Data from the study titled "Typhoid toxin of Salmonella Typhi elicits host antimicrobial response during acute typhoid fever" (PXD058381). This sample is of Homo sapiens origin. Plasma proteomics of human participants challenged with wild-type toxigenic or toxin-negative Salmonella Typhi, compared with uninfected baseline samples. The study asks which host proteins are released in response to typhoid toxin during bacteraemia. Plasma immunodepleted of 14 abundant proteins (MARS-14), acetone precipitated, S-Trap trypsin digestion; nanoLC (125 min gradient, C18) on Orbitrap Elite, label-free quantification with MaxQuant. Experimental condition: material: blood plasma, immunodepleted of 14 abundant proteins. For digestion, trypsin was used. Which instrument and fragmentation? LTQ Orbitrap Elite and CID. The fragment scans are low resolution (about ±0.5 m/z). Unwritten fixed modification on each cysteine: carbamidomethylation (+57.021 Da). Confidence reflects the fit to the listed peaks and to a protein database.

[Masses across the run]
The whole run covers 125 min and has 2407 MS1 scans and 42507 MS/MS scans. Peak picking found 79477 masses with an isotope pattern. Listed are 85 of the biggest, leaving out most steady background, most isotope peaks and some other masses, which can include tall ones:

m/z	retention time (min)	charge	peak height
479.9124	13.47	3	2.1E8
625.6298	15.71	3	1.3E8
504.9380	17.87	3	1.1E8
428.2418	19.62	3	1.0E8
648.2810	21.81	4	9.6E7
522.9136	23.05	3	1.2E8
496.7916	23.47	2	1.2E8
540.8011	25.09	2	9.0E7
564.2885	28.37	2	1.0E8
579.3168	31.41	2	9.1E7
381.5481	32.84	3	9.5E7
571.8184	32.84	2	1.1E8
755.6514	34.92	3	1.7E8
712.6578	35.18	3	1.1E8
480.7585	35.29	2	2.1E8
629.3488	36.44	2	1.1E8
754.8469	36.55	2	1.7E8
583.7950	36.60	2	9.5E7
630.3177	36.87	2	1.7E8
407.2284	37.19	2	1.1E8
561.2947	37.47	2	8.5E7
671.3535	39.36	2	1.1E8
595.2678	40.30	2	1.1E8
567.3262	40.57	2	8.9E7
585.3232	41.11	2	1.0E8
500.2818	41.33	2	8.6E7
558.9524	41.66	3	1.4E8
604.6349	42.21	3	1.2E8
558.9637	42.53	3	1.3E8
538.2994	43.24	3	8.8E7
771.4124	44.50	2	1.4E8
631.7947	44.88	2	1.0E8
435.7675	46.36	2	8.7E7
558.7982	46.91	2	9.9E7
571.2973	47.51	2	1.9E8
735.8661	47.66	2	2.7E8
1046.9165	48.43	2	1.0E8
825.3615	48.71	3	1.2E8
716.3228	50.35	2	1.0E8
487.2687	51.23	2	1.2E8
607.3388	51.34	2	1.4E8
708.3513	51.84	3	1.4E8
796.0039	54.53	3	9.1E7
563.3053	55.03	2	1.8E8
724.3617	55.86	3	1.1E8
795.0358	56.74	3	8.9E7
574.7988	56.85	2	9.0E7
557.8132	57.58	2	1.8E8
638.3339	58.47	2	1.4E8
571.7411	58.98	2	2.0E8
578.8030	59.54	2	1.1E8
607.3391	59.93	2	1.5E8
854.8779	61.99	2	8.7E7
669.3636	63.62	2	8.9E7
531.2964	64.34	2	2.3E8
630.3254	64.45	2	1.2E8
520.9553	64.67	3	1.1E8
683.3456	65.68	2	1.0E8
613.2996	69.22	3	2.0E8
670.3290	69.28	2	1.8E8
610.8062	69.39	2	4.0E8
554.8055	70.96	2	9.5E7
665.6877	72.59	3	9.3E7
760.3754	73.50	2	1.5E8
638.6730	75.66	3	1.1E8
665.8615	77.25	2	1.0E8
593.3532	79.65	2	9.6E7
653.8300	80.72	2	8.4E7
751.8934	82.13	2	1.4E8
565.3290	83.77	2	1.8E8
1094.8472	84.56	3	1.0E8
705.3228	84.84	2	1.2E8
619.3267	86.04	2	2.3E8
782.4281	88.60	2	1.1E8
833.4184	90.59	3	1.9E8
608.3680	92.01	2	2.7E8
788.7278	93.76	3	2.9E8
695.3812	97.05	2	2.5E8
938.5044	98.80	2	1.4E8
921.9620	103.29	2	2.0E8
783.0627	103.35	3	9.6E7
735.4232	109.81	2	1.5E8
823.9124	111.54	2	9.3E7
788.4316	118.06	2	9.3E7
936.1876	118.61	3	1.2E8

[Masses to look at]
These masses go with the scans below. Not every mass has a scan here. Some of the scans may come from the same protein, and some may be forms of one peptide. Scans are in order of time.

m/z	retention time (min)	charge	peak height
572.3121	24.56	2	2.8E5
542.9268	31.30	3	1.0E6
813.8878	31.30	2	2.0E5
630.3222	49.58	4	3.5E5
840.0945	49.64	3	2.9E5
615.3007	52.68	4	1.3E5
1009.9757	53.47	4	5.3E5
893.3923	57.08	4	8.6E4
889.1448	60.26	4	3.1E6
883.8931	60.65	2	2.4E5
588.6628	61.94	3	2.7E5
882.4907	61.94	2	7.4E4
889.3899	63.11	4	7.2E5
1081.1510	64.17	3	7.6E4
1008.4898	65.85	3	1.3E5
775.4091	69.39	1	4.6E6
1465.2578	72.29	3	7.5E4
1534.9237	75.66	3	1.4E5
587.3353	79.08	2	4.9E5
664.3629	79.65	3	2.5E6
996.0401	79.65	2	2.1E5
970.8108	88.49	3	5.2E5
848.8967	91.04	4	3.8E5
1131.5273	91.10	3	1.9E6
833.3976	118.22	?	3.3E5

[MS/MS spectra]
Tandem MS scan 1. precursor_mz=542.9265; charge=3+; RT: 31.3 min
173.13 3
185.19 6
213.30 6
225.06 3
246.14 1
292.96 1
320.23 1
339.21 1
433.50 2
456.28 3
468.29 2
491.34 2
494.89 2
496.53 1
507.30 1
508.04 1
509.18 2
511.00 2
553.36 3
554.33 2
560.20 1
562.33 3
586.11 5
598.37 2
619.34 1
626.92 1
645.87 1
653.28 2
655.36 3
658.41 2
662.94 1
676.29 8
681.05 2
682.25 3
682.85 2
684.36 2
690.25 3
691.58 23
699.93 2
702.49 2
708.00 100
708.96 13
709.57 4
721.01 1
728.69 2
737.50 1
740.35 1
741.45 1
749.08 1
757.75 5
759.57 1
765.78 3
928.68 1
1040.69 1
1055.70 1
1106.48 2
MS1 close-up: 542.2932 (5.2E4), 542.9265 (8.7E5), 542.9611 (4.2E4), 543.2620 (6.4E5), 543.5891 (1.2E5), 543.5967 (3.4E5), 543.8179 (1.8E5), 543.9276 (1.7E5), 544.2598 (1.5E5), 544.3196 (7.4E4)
Peptide: LVDEDM(+15.99)NSFKADVK
Conf.: very strong
From: Inter-alpha-trypsin inhibitor heavy chain H3 (ITIH3, Q06033)
Fragment matches: 708.00 -> y12 2+, 691.58 -> b12 2+, 185.19 -> a2, 213.30 -> b2, 586.11 -> y10 2+, 682.25 -> b12-H2O 2+

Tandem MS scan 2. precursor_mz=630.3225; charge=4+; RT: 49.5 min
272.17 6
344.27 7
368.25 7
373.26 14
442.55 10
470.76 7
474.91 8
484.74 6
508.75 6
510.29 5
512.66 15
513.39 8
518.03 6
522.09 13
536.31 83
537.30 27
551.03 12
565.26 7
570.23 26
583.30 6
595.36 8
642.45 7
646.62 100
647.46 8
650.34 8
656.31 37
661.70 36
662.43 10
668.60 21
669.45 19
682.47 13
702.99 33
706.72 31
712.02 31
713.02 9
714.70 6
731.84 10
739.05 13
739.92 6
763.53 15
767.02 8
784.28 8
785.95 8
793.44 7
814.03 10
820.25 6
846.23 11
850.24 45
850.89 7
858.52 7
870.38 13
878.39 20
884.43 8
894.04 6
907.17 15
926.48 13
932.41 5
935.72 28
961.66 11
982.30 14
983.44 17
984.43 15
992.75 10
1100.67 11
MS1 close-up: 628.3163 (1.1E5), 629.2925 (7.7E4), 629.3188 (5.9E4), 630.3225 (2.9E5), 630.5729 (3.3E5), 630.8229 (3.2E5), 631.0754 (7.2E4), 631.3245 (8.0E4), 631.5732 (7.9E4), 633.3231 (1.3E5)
Peptide: AVCKPVRCPAPVSFENGIYTPR
Conf.: very strong
From: Complement C2 (C2, P06681)
Fragment matches: 536.31 -> y4, 850.24 -> b15 2+, 661.70 -> b18 3+, 702.99 -> b13-H2O 2+, 706.72 -> y6, 712.02 -> b13 2+, 935.72 -> b17 2+, 537.30 -> y4 13C, 570.23 -> b10 2+, 668.60 -> b12 2+, 907.17 -> b16 2+, 982.30 -> y17 2+, 373.26 -> y3, 926.48 -> b17-H2O 2+, 793.44 -> b7-H2O, 272.17 -> y2

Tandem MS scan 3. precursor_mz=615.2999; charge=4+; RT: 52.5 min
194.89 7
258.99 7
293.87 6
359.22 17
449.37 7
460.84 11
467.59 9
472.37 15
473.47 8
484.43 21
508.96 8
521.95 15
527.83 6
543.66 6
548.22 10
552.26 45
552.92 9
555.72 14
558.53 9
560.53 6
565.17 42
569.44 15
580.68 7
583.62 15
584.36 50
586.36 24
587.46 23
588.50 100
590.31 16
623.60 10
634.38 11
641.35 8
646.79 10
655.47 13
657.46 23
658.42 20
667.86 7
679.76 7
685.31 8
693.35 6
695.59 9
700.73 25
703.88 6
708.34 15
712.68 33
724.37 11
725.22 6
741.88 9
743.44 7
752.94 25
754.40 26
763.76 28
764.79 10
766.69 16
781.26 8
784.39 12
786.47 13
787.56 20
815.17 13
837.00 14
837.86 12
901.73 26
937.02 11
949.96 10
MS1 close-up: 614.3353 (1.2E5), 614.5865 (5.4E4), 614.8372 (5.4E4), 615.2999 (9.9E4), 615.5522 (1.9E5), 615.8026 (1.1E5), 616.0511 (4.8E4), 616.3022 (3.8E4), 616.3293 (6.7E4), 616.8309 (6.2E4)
Peptide: MSTHARPICLPCTM(+15.99)EANLALR
Conf.: very strong
From: Complement C2 (C2, P06681)
Fragment matches: 584.36 -> b10 2+, 712.68 -> b12 2+, 763.76 -> b13 2+, 754.40 -> b13-H2O 2+, 901.73 -> b15 2+, 586.36 -> y5, 657.46 -> y6, 359.22 -> y3, 569.44 -> y5-NH3, 472.37 -> y4, 837.00 -> b14 2+, 786.47 -> y7, 937.02 -> b16 2+, 646.79 -> y11 2+, 558.53 -> b14 3+, 781.26 -> b7, 527.83 -> b9 2+, 293.87 -> y5 2+, 703.88 -> b12-H2O 2+

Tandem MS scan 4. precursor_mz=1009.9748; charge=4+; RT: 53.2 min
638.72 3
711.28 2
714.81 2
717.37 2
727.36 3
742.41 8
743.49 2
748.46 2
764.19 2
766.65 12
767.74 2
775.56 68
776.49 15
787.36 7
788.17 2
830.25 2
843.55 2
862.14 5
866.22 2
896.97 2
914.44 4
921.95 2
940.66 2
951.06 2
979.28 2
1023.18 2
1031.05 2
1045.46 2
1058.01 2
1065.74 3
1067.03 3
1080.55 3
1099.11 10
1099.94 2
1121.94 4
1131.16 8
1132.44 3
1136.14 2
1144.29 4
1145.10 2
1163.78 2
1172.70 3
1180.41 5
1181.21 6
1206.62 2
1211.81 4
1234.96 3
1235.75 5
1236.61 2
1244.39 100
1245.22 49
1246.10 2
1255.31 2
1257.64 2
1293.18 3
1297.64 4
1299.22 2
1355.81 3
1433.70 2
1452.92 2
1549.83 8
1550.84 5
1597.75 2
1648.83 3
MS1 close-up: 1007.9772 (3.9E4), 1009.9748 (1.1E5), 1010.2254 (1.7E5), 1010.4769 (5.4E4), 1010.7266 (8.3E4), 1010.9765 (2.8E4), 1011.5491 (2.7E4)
Peptide: SLPMDHPDSSQHGPPFEGQSQVQPPPSQEATPLQQEK with an M+1 precursor
Conf.: very weak
Also possible: SLPMDHPDSSQ(+0.98)HGPPFEGQSQVQPPPSQEATPLQQEK [very weak]; SLPMDHPDSSQHGPPFEGQ(+0.98)SQVQPPPSQEATPLQQEK [very weak]; SLPMDHPDSSQHGPPFEGQSQ(+0.98)VQPPPSQEATPLQQEK [very weak]
From: Extracellular matrix protein 1 (ECM1, Q16610), if the peptide is right
Fragment matches under the best match: 1244.39 -> b23 2+, 775.56 -> y14 2+, 766.65 -> y14-H2O 2+, 1099.11 -> b31 3+, 1549.83 -> y14, 742.41 -> y6, 1550.84 -> y14 13C, 914.44 -> y8, 1355.81 -> y12, 743.49 -> y6 13C, 843.55 -> y7

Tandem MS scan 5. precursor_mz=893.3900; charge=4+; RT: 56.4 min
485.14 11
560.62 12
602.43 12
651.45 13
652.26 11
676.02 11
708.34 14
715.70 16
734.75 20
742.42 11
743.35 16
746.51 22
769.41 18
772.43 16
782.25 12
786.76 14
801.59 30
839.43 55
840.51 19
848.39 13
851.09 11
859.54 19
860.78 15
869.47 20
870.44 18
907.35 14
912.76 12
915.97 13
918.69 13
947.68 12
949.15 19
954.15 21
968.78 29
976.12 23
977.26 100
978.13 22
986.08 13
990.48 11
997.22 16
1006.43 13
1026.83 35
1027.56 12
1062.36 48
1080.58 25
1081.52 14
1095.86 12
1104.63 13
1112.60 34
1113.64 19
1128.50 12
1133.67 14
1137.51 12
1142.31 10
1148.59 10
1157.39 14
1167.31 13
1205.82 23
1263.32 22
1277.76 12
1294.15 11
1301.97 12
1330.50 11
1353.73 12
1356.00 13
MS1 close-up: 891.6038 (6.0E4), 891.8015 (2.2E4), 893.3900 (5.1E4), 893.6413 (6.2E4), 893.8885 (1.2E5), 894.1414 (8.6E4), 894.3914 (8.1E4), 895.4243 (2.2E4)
Peptide: QCRPNGM(+15.99)WDGETAVCDN(+0.98)GAGHCPNPGISLGAVR
Conf.: moderate
Also possible: QCRPNGM(+15.99)WDGETAVCDNGAGHCPN(+0.98)PGISLGAVR [very weak]
From: Complement C2 (C2, P06681)
Fragment matches under the best match: 977.26 -> y19 2+, 839.43 -> y17 2+, 1062.36 -> y21 2+, 1026.83 -> y20 2+, 1112.60 -> y22 2+, 1080.58 -> y11, 1205.82 -> y24 2+, 1263.32 -> y25 2+, 869.47 -> y9, 772.43 -> y8, 1081.52 -> y11 13C, 1356.00 -> y26 2+, 602.43 -> y6, 782.25 -> y16 2+, 1330.50 -> b11-NH3

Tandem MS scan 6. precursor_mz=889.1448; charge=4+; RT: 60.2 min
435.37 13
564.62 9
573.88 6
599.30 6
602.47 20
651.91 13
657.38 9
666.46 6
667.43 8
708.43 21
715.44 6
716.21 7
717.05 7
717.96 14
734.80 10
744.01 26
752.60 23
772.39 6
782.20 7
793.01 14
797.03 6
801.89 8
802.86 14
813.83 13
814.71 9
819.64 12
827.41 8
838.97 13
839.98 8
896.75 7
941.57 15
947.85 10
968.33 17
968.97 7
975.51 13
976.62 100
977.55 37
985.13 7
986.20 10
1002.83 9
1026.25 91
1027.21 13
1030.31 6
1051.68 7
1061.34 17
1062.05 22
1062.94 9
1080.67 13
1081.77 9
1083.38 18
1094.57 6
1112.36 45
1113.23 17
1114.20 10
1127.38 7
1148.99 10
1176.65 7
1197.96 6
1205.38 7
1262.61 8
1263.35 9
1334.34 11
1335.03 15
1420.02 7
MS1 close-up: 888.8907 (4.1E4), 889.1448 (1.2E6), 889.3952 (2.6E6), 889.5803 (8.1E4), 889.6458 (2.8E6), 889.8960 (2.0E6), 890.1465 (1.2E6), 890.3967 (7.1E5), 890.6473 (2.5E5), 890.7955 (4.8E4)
Peptide: QCRPNGMWDGETAVCDNGAGHCPNPGISLGAVR
Conf.: very strong
From: Complement C2 (C2, P06681)
Fragment matches: 976.62 -> y19 2+, 1026.25 -> y20 2+, 1112.36 -> y22 2+, 752.60 -> b13 2+, 602.47 -> y6, 1061.34 -> y21 2+, 717.96 -> y14 2+, 1080.67 -> y11, 435.37 -> y9 2+, 838.97 -> y17 2+, 947.85 -> y27 3+, 1081.77 -> y11 13C, 1262.61 -> y25 2+, 827.41 -> b7-NH3, 801.89 -> b14 2+, 782.20 -> y16 2+, 1176.65 -> y23 2+, 1205.38 -> y24 2+, 896.75 -> y18 2+, 1420.02 -> b26 2+, 666.46 -> b11 2+, 1030.31 -> b8, 772.39 -> y8, 715.44 -> y7

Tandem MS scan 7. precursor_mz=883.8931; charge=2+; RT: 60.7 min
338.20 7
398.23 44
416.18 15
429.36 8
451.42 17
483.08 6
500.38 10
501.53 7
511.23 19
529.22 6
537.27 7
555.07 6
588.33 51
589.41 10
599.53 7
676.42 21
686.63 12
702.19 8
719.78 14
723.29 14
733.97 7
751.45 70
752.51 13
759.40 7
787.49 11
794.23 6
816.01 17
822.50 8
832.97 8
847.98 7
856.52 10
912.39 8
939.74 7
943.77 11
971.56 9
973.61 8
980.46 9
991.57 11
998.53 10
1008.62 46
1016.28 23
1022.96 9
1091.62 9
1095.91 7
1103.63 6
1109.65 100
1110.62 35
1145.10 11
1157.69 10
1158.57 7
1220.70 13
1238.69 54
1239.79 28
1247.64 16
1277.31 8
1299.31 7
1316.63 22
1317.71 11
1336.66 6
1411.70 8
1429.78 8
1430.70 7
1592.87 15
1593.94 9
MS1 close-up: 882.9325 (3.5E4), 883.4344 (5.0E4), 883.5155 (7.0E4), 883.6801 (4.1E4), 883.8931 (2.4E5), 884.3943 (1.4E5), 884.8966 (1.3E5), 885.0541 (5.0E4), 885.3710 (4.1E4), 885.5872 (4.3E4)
Peptide: CQ(-17.03)GSLETQEYHLYR
Conf.: moderate
From: Leukocyte immunoglobulin-like receptor subfamily A member 3 (LILRA3, Q8N6C8), if the peptide is right
Fragment matches: 1109.65 -> y8, 751.45 -> y5, 1238.69 -> y9, 588.33 -> y4, 1008.62 -> y7, 398.23 -> b4-H2O, 1110.62 -> y8 13C, 1239.79 -> y9 13C, 1316.63 -> b11, 676.42 -> y10 2+, 511.23 -> b5-H2O, 451.42 -> y3, 1592.87 -> b13, 416.18 -> b4, 1220.70 -> y9-H2O, 752.51 -> y5 13C, 991.57 -> y7-NH3, 1317.71 -> b11 13C, 998.53 -> b9-H2O, 589.41 -> y4 13C, 1091.62 -> y8-H2O, 1593.94 -> b13 13C, 1429.78 -> b12, 1411.70 -> b12-H2O, 759.40 -> b7, 338.20 -> y2, 1430.70 -> b12 13C, 529.22 -> b5

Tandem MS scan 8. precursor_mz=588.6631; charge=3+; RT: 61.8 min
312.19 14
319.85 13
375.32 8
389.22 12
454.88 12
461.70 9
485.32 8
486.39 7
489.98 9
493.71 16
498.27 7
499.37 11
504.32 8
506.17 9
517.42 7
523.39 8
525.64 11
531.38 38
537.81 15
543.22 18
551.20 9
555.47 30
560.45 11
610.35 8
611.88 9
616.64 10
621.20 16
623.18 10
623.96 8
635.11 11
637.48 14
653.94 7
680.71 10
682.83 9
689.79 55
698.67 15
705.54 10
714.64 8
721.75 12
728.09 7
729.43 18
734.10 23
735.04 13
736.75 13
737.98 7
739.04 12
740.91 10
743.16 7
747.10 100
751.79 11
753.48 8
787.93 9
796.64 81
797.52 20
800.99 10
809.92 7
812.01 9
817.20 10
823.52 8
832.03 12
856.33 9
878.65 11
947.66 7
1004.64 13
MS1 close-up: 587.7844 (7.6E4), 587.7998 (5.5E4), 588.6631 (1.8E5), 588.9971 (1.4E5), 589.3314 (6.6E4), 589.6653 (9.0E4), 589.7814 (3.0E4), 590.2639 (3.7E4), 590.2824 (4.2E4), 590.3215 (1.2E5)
Peptide: TAVDHIREILNINQK
Conf.: very strong
From: Complement C2 (C2, P06681)
Fragment matches: 747.10 -> y12 2+, 796.64 -> y13 2+, 689.79 -> y11 2+, 531.38 -> y13 3+, 729.43 -> y6, 621.20 -> y10 2+, 637.48 -> b6, 832.03 -> y14 2+, 389.22 -> y3, 461.70 -> b8 2+, 506.17 -> b5-H2O, 485.32 -> y4-NH3

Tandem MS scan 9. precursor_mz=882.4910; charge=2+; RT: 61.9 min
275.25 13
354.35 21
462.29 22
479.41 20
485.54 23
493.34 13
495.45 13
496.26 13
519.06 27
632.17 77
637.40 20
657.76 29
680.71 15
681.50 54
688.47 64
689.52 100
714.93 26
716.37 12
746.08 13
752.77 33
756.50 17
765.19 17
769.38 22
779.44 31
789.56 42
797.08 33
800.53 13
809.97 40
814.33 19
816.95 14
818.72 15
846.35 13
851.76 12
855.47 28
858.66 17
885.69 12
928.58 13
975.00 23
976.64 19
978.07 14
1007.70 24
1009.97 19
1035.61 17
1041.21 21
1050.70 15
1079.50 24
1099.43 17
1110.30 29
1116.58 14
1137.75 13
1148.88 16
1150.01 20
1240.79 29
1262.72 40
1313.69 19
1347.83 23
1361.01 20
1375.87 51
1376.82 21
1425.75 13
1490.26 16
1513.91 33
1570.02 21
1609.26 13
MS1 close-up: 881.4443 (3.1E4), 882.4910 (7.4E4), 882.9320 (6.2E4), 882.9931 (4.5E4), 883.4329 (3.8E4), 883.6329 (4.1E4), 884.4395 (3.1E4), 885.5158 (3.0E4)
Peptide: TAVDHIREILNINQK
Conf.: strong
From: Complement C2 (C2, P06681)
Fragment matches: 689.52 -> y11 2+, 632.17 -> b11 2+, 688.47 -> b12 2+, 1375.87 -> b12, 1262.72 -> b11, 1240.79 -> y10, 1376.82 -> b12 13C, 637.40 -> b6, 1035.61 -> b9, 1148.88 -> b10, 275.25 -> y2

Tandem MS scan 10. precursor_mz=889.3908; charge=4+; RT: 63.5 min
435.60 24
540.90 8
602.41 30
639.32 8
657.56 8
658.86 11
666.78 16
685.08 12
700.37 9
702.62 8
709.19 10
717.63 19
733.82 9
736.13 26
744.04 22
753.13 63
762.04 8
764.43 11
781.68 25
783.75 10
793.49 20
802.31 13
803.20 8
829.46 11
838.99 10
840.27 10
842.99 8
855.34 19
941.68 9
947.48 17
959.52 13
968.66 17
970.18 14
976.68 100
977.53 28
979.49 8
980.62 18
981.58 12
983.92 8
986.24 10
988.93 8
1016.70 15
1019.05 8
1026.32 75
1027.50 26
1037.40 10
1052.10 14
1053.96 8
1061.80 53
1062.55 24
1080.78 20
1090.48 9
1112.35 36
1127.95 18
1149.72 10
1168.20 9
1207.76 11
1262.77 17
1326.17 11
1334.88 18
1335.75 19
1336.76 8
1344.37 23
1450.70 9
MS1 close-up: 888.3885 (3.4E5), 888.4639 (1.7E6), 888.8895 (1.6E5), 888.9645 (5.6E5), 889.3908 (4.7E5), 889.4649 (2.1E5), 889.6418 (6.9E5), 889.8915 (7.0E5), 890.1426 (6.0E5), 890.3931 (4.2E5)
Compared with scan 6, the neutral mass is about 0.98 Da heavier. Recurring here: that scan's b14 2+, y6, y17 2+, y19 2+, y20 2+, y21 2+, y22 2+ and y25 2+.
Peptide: QCRPN(+0.98)GMWDGETAVCDNGAGHCPNPGISLGAVR
Conf.: moderate
Also possible: Q(+0.98)CRPNGMWDGETAVCDNGAGHCPNPGISLGAVR [very weak]
From: Complement C2 (C2, P06681)
Fragment matches under the best match: 976.68 -> y19 2+, 1026.32 -> y20 2+, 753.13 -> b13 2+, 1061.80 -> y21 2+, 1112.35 -> y22 2+, 602.41 -> y6, 1080.78 -> y11 or b20-H2O 2+, 1262.77 -> y25 2+, 666.78 -> b11 2+, 1052.10 -> b19-H2O 2+ or b29 3+, 802.31 -> b14 2+, 838.99 -> y17 2+, 639.32 -> b5-H2O, 540.90 -> y11 2+

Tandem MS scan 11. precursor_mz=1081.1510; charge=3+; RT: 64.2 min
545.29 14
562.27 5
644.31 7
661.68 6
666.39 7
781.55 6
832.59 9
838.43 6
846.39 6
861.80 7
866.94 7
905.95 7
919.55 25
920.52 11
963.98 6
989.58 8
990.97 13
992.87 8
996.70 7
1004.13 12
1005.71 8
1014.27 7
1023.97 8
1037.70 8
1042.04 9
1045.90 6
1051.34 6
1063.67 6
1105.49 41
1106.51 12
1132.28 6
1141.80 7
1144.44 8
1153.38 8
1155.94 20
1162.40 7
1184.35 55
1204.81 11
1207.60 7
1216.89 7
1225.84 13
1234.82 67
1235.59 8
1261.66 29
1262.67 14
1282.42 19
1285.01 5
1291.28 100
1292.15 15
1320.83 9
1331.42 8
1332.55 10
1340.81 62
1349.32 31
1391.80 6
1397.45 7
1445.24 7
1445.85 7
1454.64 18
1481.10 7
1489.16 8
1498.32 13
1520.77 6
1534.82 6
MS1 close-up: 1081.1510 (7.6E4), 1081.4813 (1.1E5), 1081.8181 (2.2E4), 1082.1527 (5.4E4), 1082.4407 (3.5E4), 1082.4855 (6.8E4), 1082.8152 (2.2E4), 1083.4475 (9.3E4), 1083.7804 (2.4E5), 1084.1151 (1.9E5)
Peptide: CSSNLVLTGSSERECQGN(+0.98)GVWSGTEPICR
Conf.: strong
From: Complement C2 (C2, P06681)
Fragment matches: 1291.28 -> y23 2+, 1234.82 -> y22 2+, 1340.81 -> y24 2+, 1184.35 -> y21 2+, 1105.49 -> y9, 1349.32 -> b25 2+, 1261.66 -> y11, 919.55 -> y8, 1155.94 -> y20 2+, 1454.64 -> y26 2+ or b27 2+, 1262.67 -> y11 13C, 545.29 -> y4, 990.97 -> b18 2+, 1004.13 -> y17 2+, 920.52 -> y8 13C, 1204.81 -> y10, 832.59 -> y7, 644.31 -> b6-NH3, 1207.60 -> a12, 1391.80 -> b13, 1520.77 -> b14, 781.55 -> y14 2+, 562.27 -> b5

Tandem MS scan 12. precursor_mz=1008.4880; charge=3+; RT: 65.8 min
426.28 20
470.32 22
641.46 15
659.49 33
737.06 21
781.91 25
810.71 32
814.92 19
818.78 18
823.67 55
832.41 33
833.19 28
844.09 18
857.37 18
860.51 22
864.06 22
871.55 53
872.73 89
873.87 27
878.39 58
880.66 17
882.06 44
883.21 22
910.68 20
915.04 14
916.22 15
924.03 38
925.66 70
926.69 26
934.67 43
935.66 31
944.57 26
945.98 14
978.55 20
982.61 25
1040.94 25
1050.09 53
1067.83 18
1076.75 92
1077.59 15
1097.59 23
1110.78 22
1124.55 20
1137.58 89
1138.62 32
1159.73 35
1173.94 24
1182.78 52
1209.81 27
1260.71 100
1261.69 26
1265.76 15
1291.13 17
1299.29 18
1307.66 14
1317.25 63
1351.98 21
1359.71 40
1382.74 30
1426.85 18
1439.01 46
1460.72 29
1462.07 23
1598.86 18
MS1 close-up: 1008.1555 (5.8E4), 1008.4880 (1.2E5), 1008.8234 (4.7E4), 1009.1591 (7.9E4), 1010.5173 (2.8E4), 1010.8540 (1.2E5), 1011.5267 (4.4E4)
Peptide: RPGDVWTLPDQCHTVTCQPDGQTLLK with an M+1 precursor
Conf.: strong
From: von Willebrand factor (VWF, P04275)
Fragment matches: 1260.71 -> y11, 1076.75 -> b18 2+, 1137.58 -> b10, 925.66 -> b8, 823.67 -> b14-H2O 2+, 871.55 -> y8, 1182.78 -> b20 2+, 1439.01 -> b25 2+, 882.06 -> b15 2+, 1359.71 -> y12, 1159.73 -> y10, 832.41 -> b14 2+, 659.49 -> y6, 1138.62 -> b10 13C, 1460.72 -> y13, 1261.69 -> y11 13C, 926.69 -> b8 13C, 781.91 -> b13 2+, 982.61 -> y9-NH3, 426.28 -> b4, 1299.29 -> y22 2+, 1265.76 -> b11, 641.46 -> y6-H2O

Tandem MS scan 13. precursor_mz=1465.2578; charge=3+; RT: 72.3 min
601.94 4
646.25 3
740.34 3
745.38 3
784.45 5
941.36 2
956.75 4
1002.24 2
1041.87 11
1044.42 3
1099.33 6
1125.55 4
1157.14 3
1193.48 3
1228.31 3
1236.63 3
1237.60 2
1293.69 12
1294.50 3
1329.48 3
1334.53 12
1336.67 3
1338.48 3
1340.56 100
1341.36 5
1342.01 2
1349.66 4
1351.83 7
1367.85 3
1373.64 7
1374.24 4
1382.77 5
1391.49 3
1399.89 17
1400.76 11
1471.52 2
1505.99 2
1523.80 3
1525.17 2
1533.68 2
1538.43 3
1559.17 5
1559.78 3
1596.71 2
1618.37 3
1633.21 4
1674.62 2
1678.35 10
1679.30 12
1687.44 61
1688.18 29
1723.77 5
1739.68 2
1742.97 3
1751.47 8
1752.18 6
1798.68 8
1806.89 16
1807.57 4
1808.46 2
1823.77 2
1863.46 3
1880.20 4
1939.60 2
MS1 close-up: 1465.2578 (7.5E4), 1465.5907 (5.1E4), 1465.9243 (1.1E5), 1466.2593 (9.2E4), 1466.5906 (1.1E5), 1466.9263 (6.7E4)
Peptide: LYVPYEQGAPCASCPDNCDDGLCTNGCKYEDLYSNCK
Conf.: strong
From: Cysteine-rich secretory protein 3 (CRISP3, P54108)
Fragment matches: 1340.56 -> y34 3+, 1687.44 -> y28 2+, 1399.89 -> y23 2+, 1334.53 -> y34-H2O 3+, 1293.69 -> y21 2+, 1041.87 -> b18 2+ or y17 2+, 1678.35 -> y28-H2O 2+, 1751.47 -> y30 2+, 784.45 -> y6, 1349.66 -> b12, 740.34 -> y11 2+, 1236.63 -> y20 2+, 1596.71 -> b14

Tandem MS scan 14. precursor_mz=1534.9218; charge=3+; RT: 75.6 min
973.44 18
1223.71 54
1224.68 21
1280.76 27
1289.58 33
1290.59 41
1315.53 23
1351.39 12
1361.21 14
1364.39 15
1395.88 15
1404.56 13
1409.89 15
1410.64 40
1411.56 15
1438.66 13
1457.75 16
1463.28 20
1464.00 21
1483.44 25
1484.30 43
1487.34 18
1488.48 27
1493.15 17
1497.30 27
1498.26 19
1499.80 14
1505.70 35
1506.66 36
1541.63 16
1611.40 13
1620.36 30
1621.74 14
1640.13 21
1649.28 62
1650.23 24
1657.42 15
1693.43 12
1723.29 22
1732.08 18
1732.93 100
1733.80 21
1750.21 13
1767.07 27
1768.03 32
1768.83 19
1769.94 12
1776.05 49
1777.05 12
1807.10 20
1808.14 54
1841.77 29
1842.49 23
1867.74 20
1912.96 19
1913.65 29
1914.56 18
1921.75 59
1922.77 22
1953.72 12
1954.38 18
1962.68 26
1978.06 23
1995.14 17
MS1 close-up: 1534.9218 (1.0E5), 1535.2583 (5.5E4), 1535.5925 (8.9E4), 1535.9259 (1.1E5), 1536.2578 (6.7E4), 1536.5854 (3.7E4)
Peptide: QSGSECICMSPEEDCSHHSEDLCVFDTDSN(+0.98)DYFTSPACK
Conf.: weak
Also possible: QSGSECICMSPEEDCSHHSEDLCVFDTDSNDYFTSPACK with an M+1 precursor [very weak]
From: Complement component C6 (C6, P13671), if the peptide is right
Fragment matches under the best match: 1776.05 -> y30 2+, 1290.59 -> y11, 1506.66 -> y13, 1497.30 -> y25 2+, 1978.06 -> y33 2+, 1867.74 -> y16, 973.44 -> y8, 1732.08 -> y29 2+, 1657.42 -> b28 2+, 1621.74 -> y14

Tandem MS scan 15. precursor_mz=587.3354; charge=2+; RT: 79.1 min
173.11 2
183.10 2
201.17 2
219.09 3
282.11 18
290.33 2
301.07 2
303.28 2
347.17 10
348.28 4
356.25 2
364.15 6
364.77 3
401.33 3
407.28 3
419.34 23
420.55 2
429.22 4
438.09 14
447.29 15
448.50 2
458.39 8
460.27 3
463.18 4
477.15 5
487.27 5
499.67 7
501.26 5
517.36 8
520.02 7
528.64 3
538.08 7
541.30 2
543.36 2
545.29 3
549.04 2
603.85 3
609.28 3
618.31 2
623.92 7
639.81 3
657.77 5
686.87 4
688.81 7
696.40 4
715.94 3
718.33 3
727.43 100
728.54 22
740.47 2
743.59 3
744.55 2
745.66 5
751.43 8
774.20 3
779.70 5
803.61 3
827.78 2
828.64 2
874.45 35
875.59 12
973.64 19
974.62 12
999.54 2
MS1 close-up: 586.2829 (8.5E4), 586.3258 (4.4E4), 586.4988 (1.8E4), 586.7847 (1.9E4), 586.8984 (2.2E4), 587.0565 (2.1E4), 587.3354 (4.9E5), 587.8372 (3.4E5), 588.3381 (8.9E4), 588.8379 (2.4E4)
Peptide: VTVFPIGIGDR
Conf.: very strong
From: von Willebrand factor (VWF, P04275)
Fragment matches: 727.43 -> y7, 874.45 -> y8, 419.34 -> a4, 728.54 -> y7 13C, 973.64 -> y9, 282.11 -> b3-H2O, 447.29 -> b4, 438.09 -> y8 2+, 974.62 -> y9 13C, 875.59 -> y8 13C, 347.17 -> y3, 517.36 -> y5, 487.27 -> y9 2+, 696.40 -> b7-H2O, 429.22 -> b4-H2O, 460.27 -> y4, 201.17 -> b2, 183.10 -> b2-H2O, 999.54 -> b10, 173.11 -> a2

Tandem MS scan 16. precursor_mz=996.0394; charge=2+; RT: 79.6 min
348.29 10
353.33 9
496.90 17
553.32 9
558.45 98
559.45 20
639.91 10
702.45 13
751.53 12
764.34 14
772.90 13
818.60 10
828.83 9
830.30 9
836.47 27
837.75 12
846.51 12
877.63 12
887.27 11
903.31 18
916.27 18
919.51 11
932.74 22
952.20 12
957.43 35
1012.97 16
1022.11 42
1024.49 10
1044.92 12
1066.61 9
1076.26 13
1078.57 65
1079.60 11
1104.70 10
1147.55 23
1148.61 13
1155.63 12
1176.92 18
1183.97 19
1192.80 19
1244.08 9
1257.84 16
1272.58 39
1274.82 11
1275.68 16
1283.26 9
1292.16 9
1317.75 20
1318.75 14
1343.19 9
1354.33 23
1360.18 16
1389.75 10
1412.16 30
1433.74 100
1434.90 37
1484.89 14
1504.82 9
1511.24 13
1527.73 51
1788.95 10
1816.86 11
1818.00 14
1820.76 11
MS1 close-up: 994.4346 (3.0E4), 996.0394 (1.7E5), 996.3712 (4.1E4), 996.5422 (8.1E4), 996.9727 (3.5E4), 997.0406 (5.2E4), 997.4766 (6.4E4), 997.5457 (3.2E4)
Peptide: VTVFPIGIGDRYDAAQLR
Conf.: strong
From: von Willebrand factor (VWF, P04275)
Fragment matches: 1433.74 -> b13, 558.45 -> y5, 1527.73 -> y14-NH3, 1434.90 -> b13 13C, 836.47 -> y7, 1147.55 -> y10-NH3, 1317.75 -> y12-NH3, 559.45 -> y5 13C, 1818.00 -> b17 13C, 1148.61 -> y10-NH3 13C, 772.90 -> y14 2+, 846.51 -> y15 2+, 1155.63 -> b11, 1816.86 -> b17, 1504.82 -> b14

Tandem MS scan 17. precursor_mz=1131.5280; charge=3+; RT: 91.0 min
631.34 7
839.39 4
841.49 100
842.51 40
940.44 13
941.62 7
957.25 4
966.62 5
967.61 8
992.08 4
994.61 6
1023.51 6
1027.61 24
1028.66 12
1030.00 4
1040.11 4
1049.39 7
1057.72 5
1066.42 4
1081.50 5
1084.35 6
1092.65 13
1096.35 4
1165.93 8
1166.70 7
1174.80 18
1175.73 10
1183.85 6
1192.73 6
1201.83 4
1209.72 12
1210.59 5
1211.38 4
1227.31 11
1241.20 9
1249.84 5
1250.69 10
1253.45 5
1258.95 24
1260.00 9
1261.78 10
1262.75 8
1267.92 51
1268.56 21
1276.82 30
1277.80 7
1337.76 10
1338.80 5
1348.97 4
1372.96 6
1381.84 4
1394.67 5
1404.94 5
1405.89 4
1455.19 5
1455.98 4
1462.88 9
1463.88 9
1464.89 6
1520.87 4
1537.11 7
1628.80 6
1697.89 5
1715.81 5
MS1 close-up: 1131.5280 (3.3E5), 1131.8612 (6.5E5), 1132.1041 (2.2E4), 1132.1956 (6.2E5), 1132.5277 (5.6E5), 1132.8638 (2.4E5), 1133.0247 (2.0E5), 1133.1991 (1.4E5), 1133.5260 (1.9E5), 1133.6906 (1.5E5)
Peptide: DLTSLGHNENQQGSFSSQGGSSFSVPIFYSSK
Conf.: very strong
From: Complement component C6 (C6, P13671)
Fragment matches: 841.49 -> y7, 1267.92 -> b25-H2O 2+, 842.51 -> y7 13C, 1276.82 -> b25 2+, 1027.61 -> y9, 1174.80 -> y10, 1092.65 -> y21 2+, 1209.72 -> b11, 1227.31 -> b24 2+, 1261.78 -> y11, 1175.73 -> y10 13C, 1337.76 -> b12, 1463.88 -> b14-H2O, 1462.88 -> y14, 967.61 -> b9, 1262.75 -> y11 13C, 1192.73 -> b11-NH3, 1628.80 -> b15, 1183.85 -> b23 2+, 1464.89 -> b14-H2O 13C, 994.61 -> b19 2+, 1394.67 -> b13, 1210.59 -> b11 13C, 1081.50 -> b10, 1697.89 -> b16-H2O, 1715.81 -> b16, 1338.80 -> b12 13C, 1348.97 -> y12, 1381.84 -> b27 2+

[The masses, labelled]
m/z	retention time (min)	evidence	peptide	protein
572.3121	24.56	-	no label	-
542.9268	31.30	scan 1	LVDEDM(+15.99)NSFKADVK	ITIH3
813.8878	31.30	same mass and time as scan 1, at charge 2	LVDEDM(+15.99)NSFKADVK	ITIH3
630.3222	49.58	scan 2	AVCKPVRCPAPVSFENGIYTPR	C2
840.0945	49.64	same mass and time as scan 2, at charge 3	AVCKPVRCPAPVSFENGIYTPR	C2
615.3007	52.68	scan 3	MSTHARPICLPCTM(+15.99)EANLALR	C2
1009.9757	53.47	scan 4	SLPMDHPDSSQHGPPFEGQSQVQPPPSQEATPLQQEK with an M+1 precursor (only a guess)	ECM1, if the peptide is right
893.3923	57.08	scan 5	QCRPNGM(+15.99)WDGETAVCDN(+0.98)GAGHCPNPGISLGAVR (site uncertain)	C2
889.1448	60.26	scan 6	QCRPNGMWDGETAVCDNGAGHCPNPGISLGAVR	C2
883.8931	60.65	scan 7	CQ(-17.03)GSLETQEYHLYR (uncertain)	LILRA3, if the peptide is right
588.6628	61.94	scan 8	TAVDHIREILNINQK	C2
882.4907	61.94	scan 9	TAVDHIREILNINQK	C2
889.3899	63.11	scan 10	QCRPN(+0.98)GMWDGETAVCDNGAGHCPNPGISLGAVR (site uncertain)	C2
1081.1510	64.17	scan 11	CSSNLVLTGSSERECQGN(+0.98)GVWSGTEPICR	C2
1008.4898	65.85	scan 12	RPGDVWTLPDQCHTVTCQPDGQTLLK with an M+1 precursor	VWF
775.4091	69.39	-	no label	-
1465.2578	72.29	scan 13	LYVPYEQGAPCASCPDNCDDGLCTNGCKYEDLYSNCK	CRISP3
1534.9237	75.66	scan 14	QSGSECICMSPEEDCSHHSEDLCVFDTDSN(+0.98)DYFTSPACK (uncertain)	C6, if the peptide is right
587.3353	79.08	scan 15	VTVFPIGIGDR	VWF
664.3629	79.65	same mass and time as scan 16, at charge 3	VTVFPIGIGDRYDAAQLR	VWF
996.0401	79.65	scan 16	VTVFPIGIGDRYDAAQLR	VWF
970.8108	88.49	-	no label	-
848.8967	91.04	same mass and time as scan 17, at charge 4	DLTSLGHNENQQGSFSSQGGSSFSVPIFYSSK	C6
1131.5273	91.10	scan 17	DLTSLGHNENQQGSFSSQGGSSFSVPIFYSSK	C6
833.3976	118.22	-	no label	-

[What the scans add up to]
- Scans 2, 3, 5, 6, 8, 9, 10 and 11: 5 peptides of Complement C2 (C2, P06681). These scans cover residues 82-103, 130-162, 177-205, 387-401 and 573-593 of its 752 residues.
- Scans 12, 15 and 16: 3 peptides of von Willebrand factor (VWF, P04275). These scans cover residues 1820-1837 and 1888-1913 of its 2813 residues.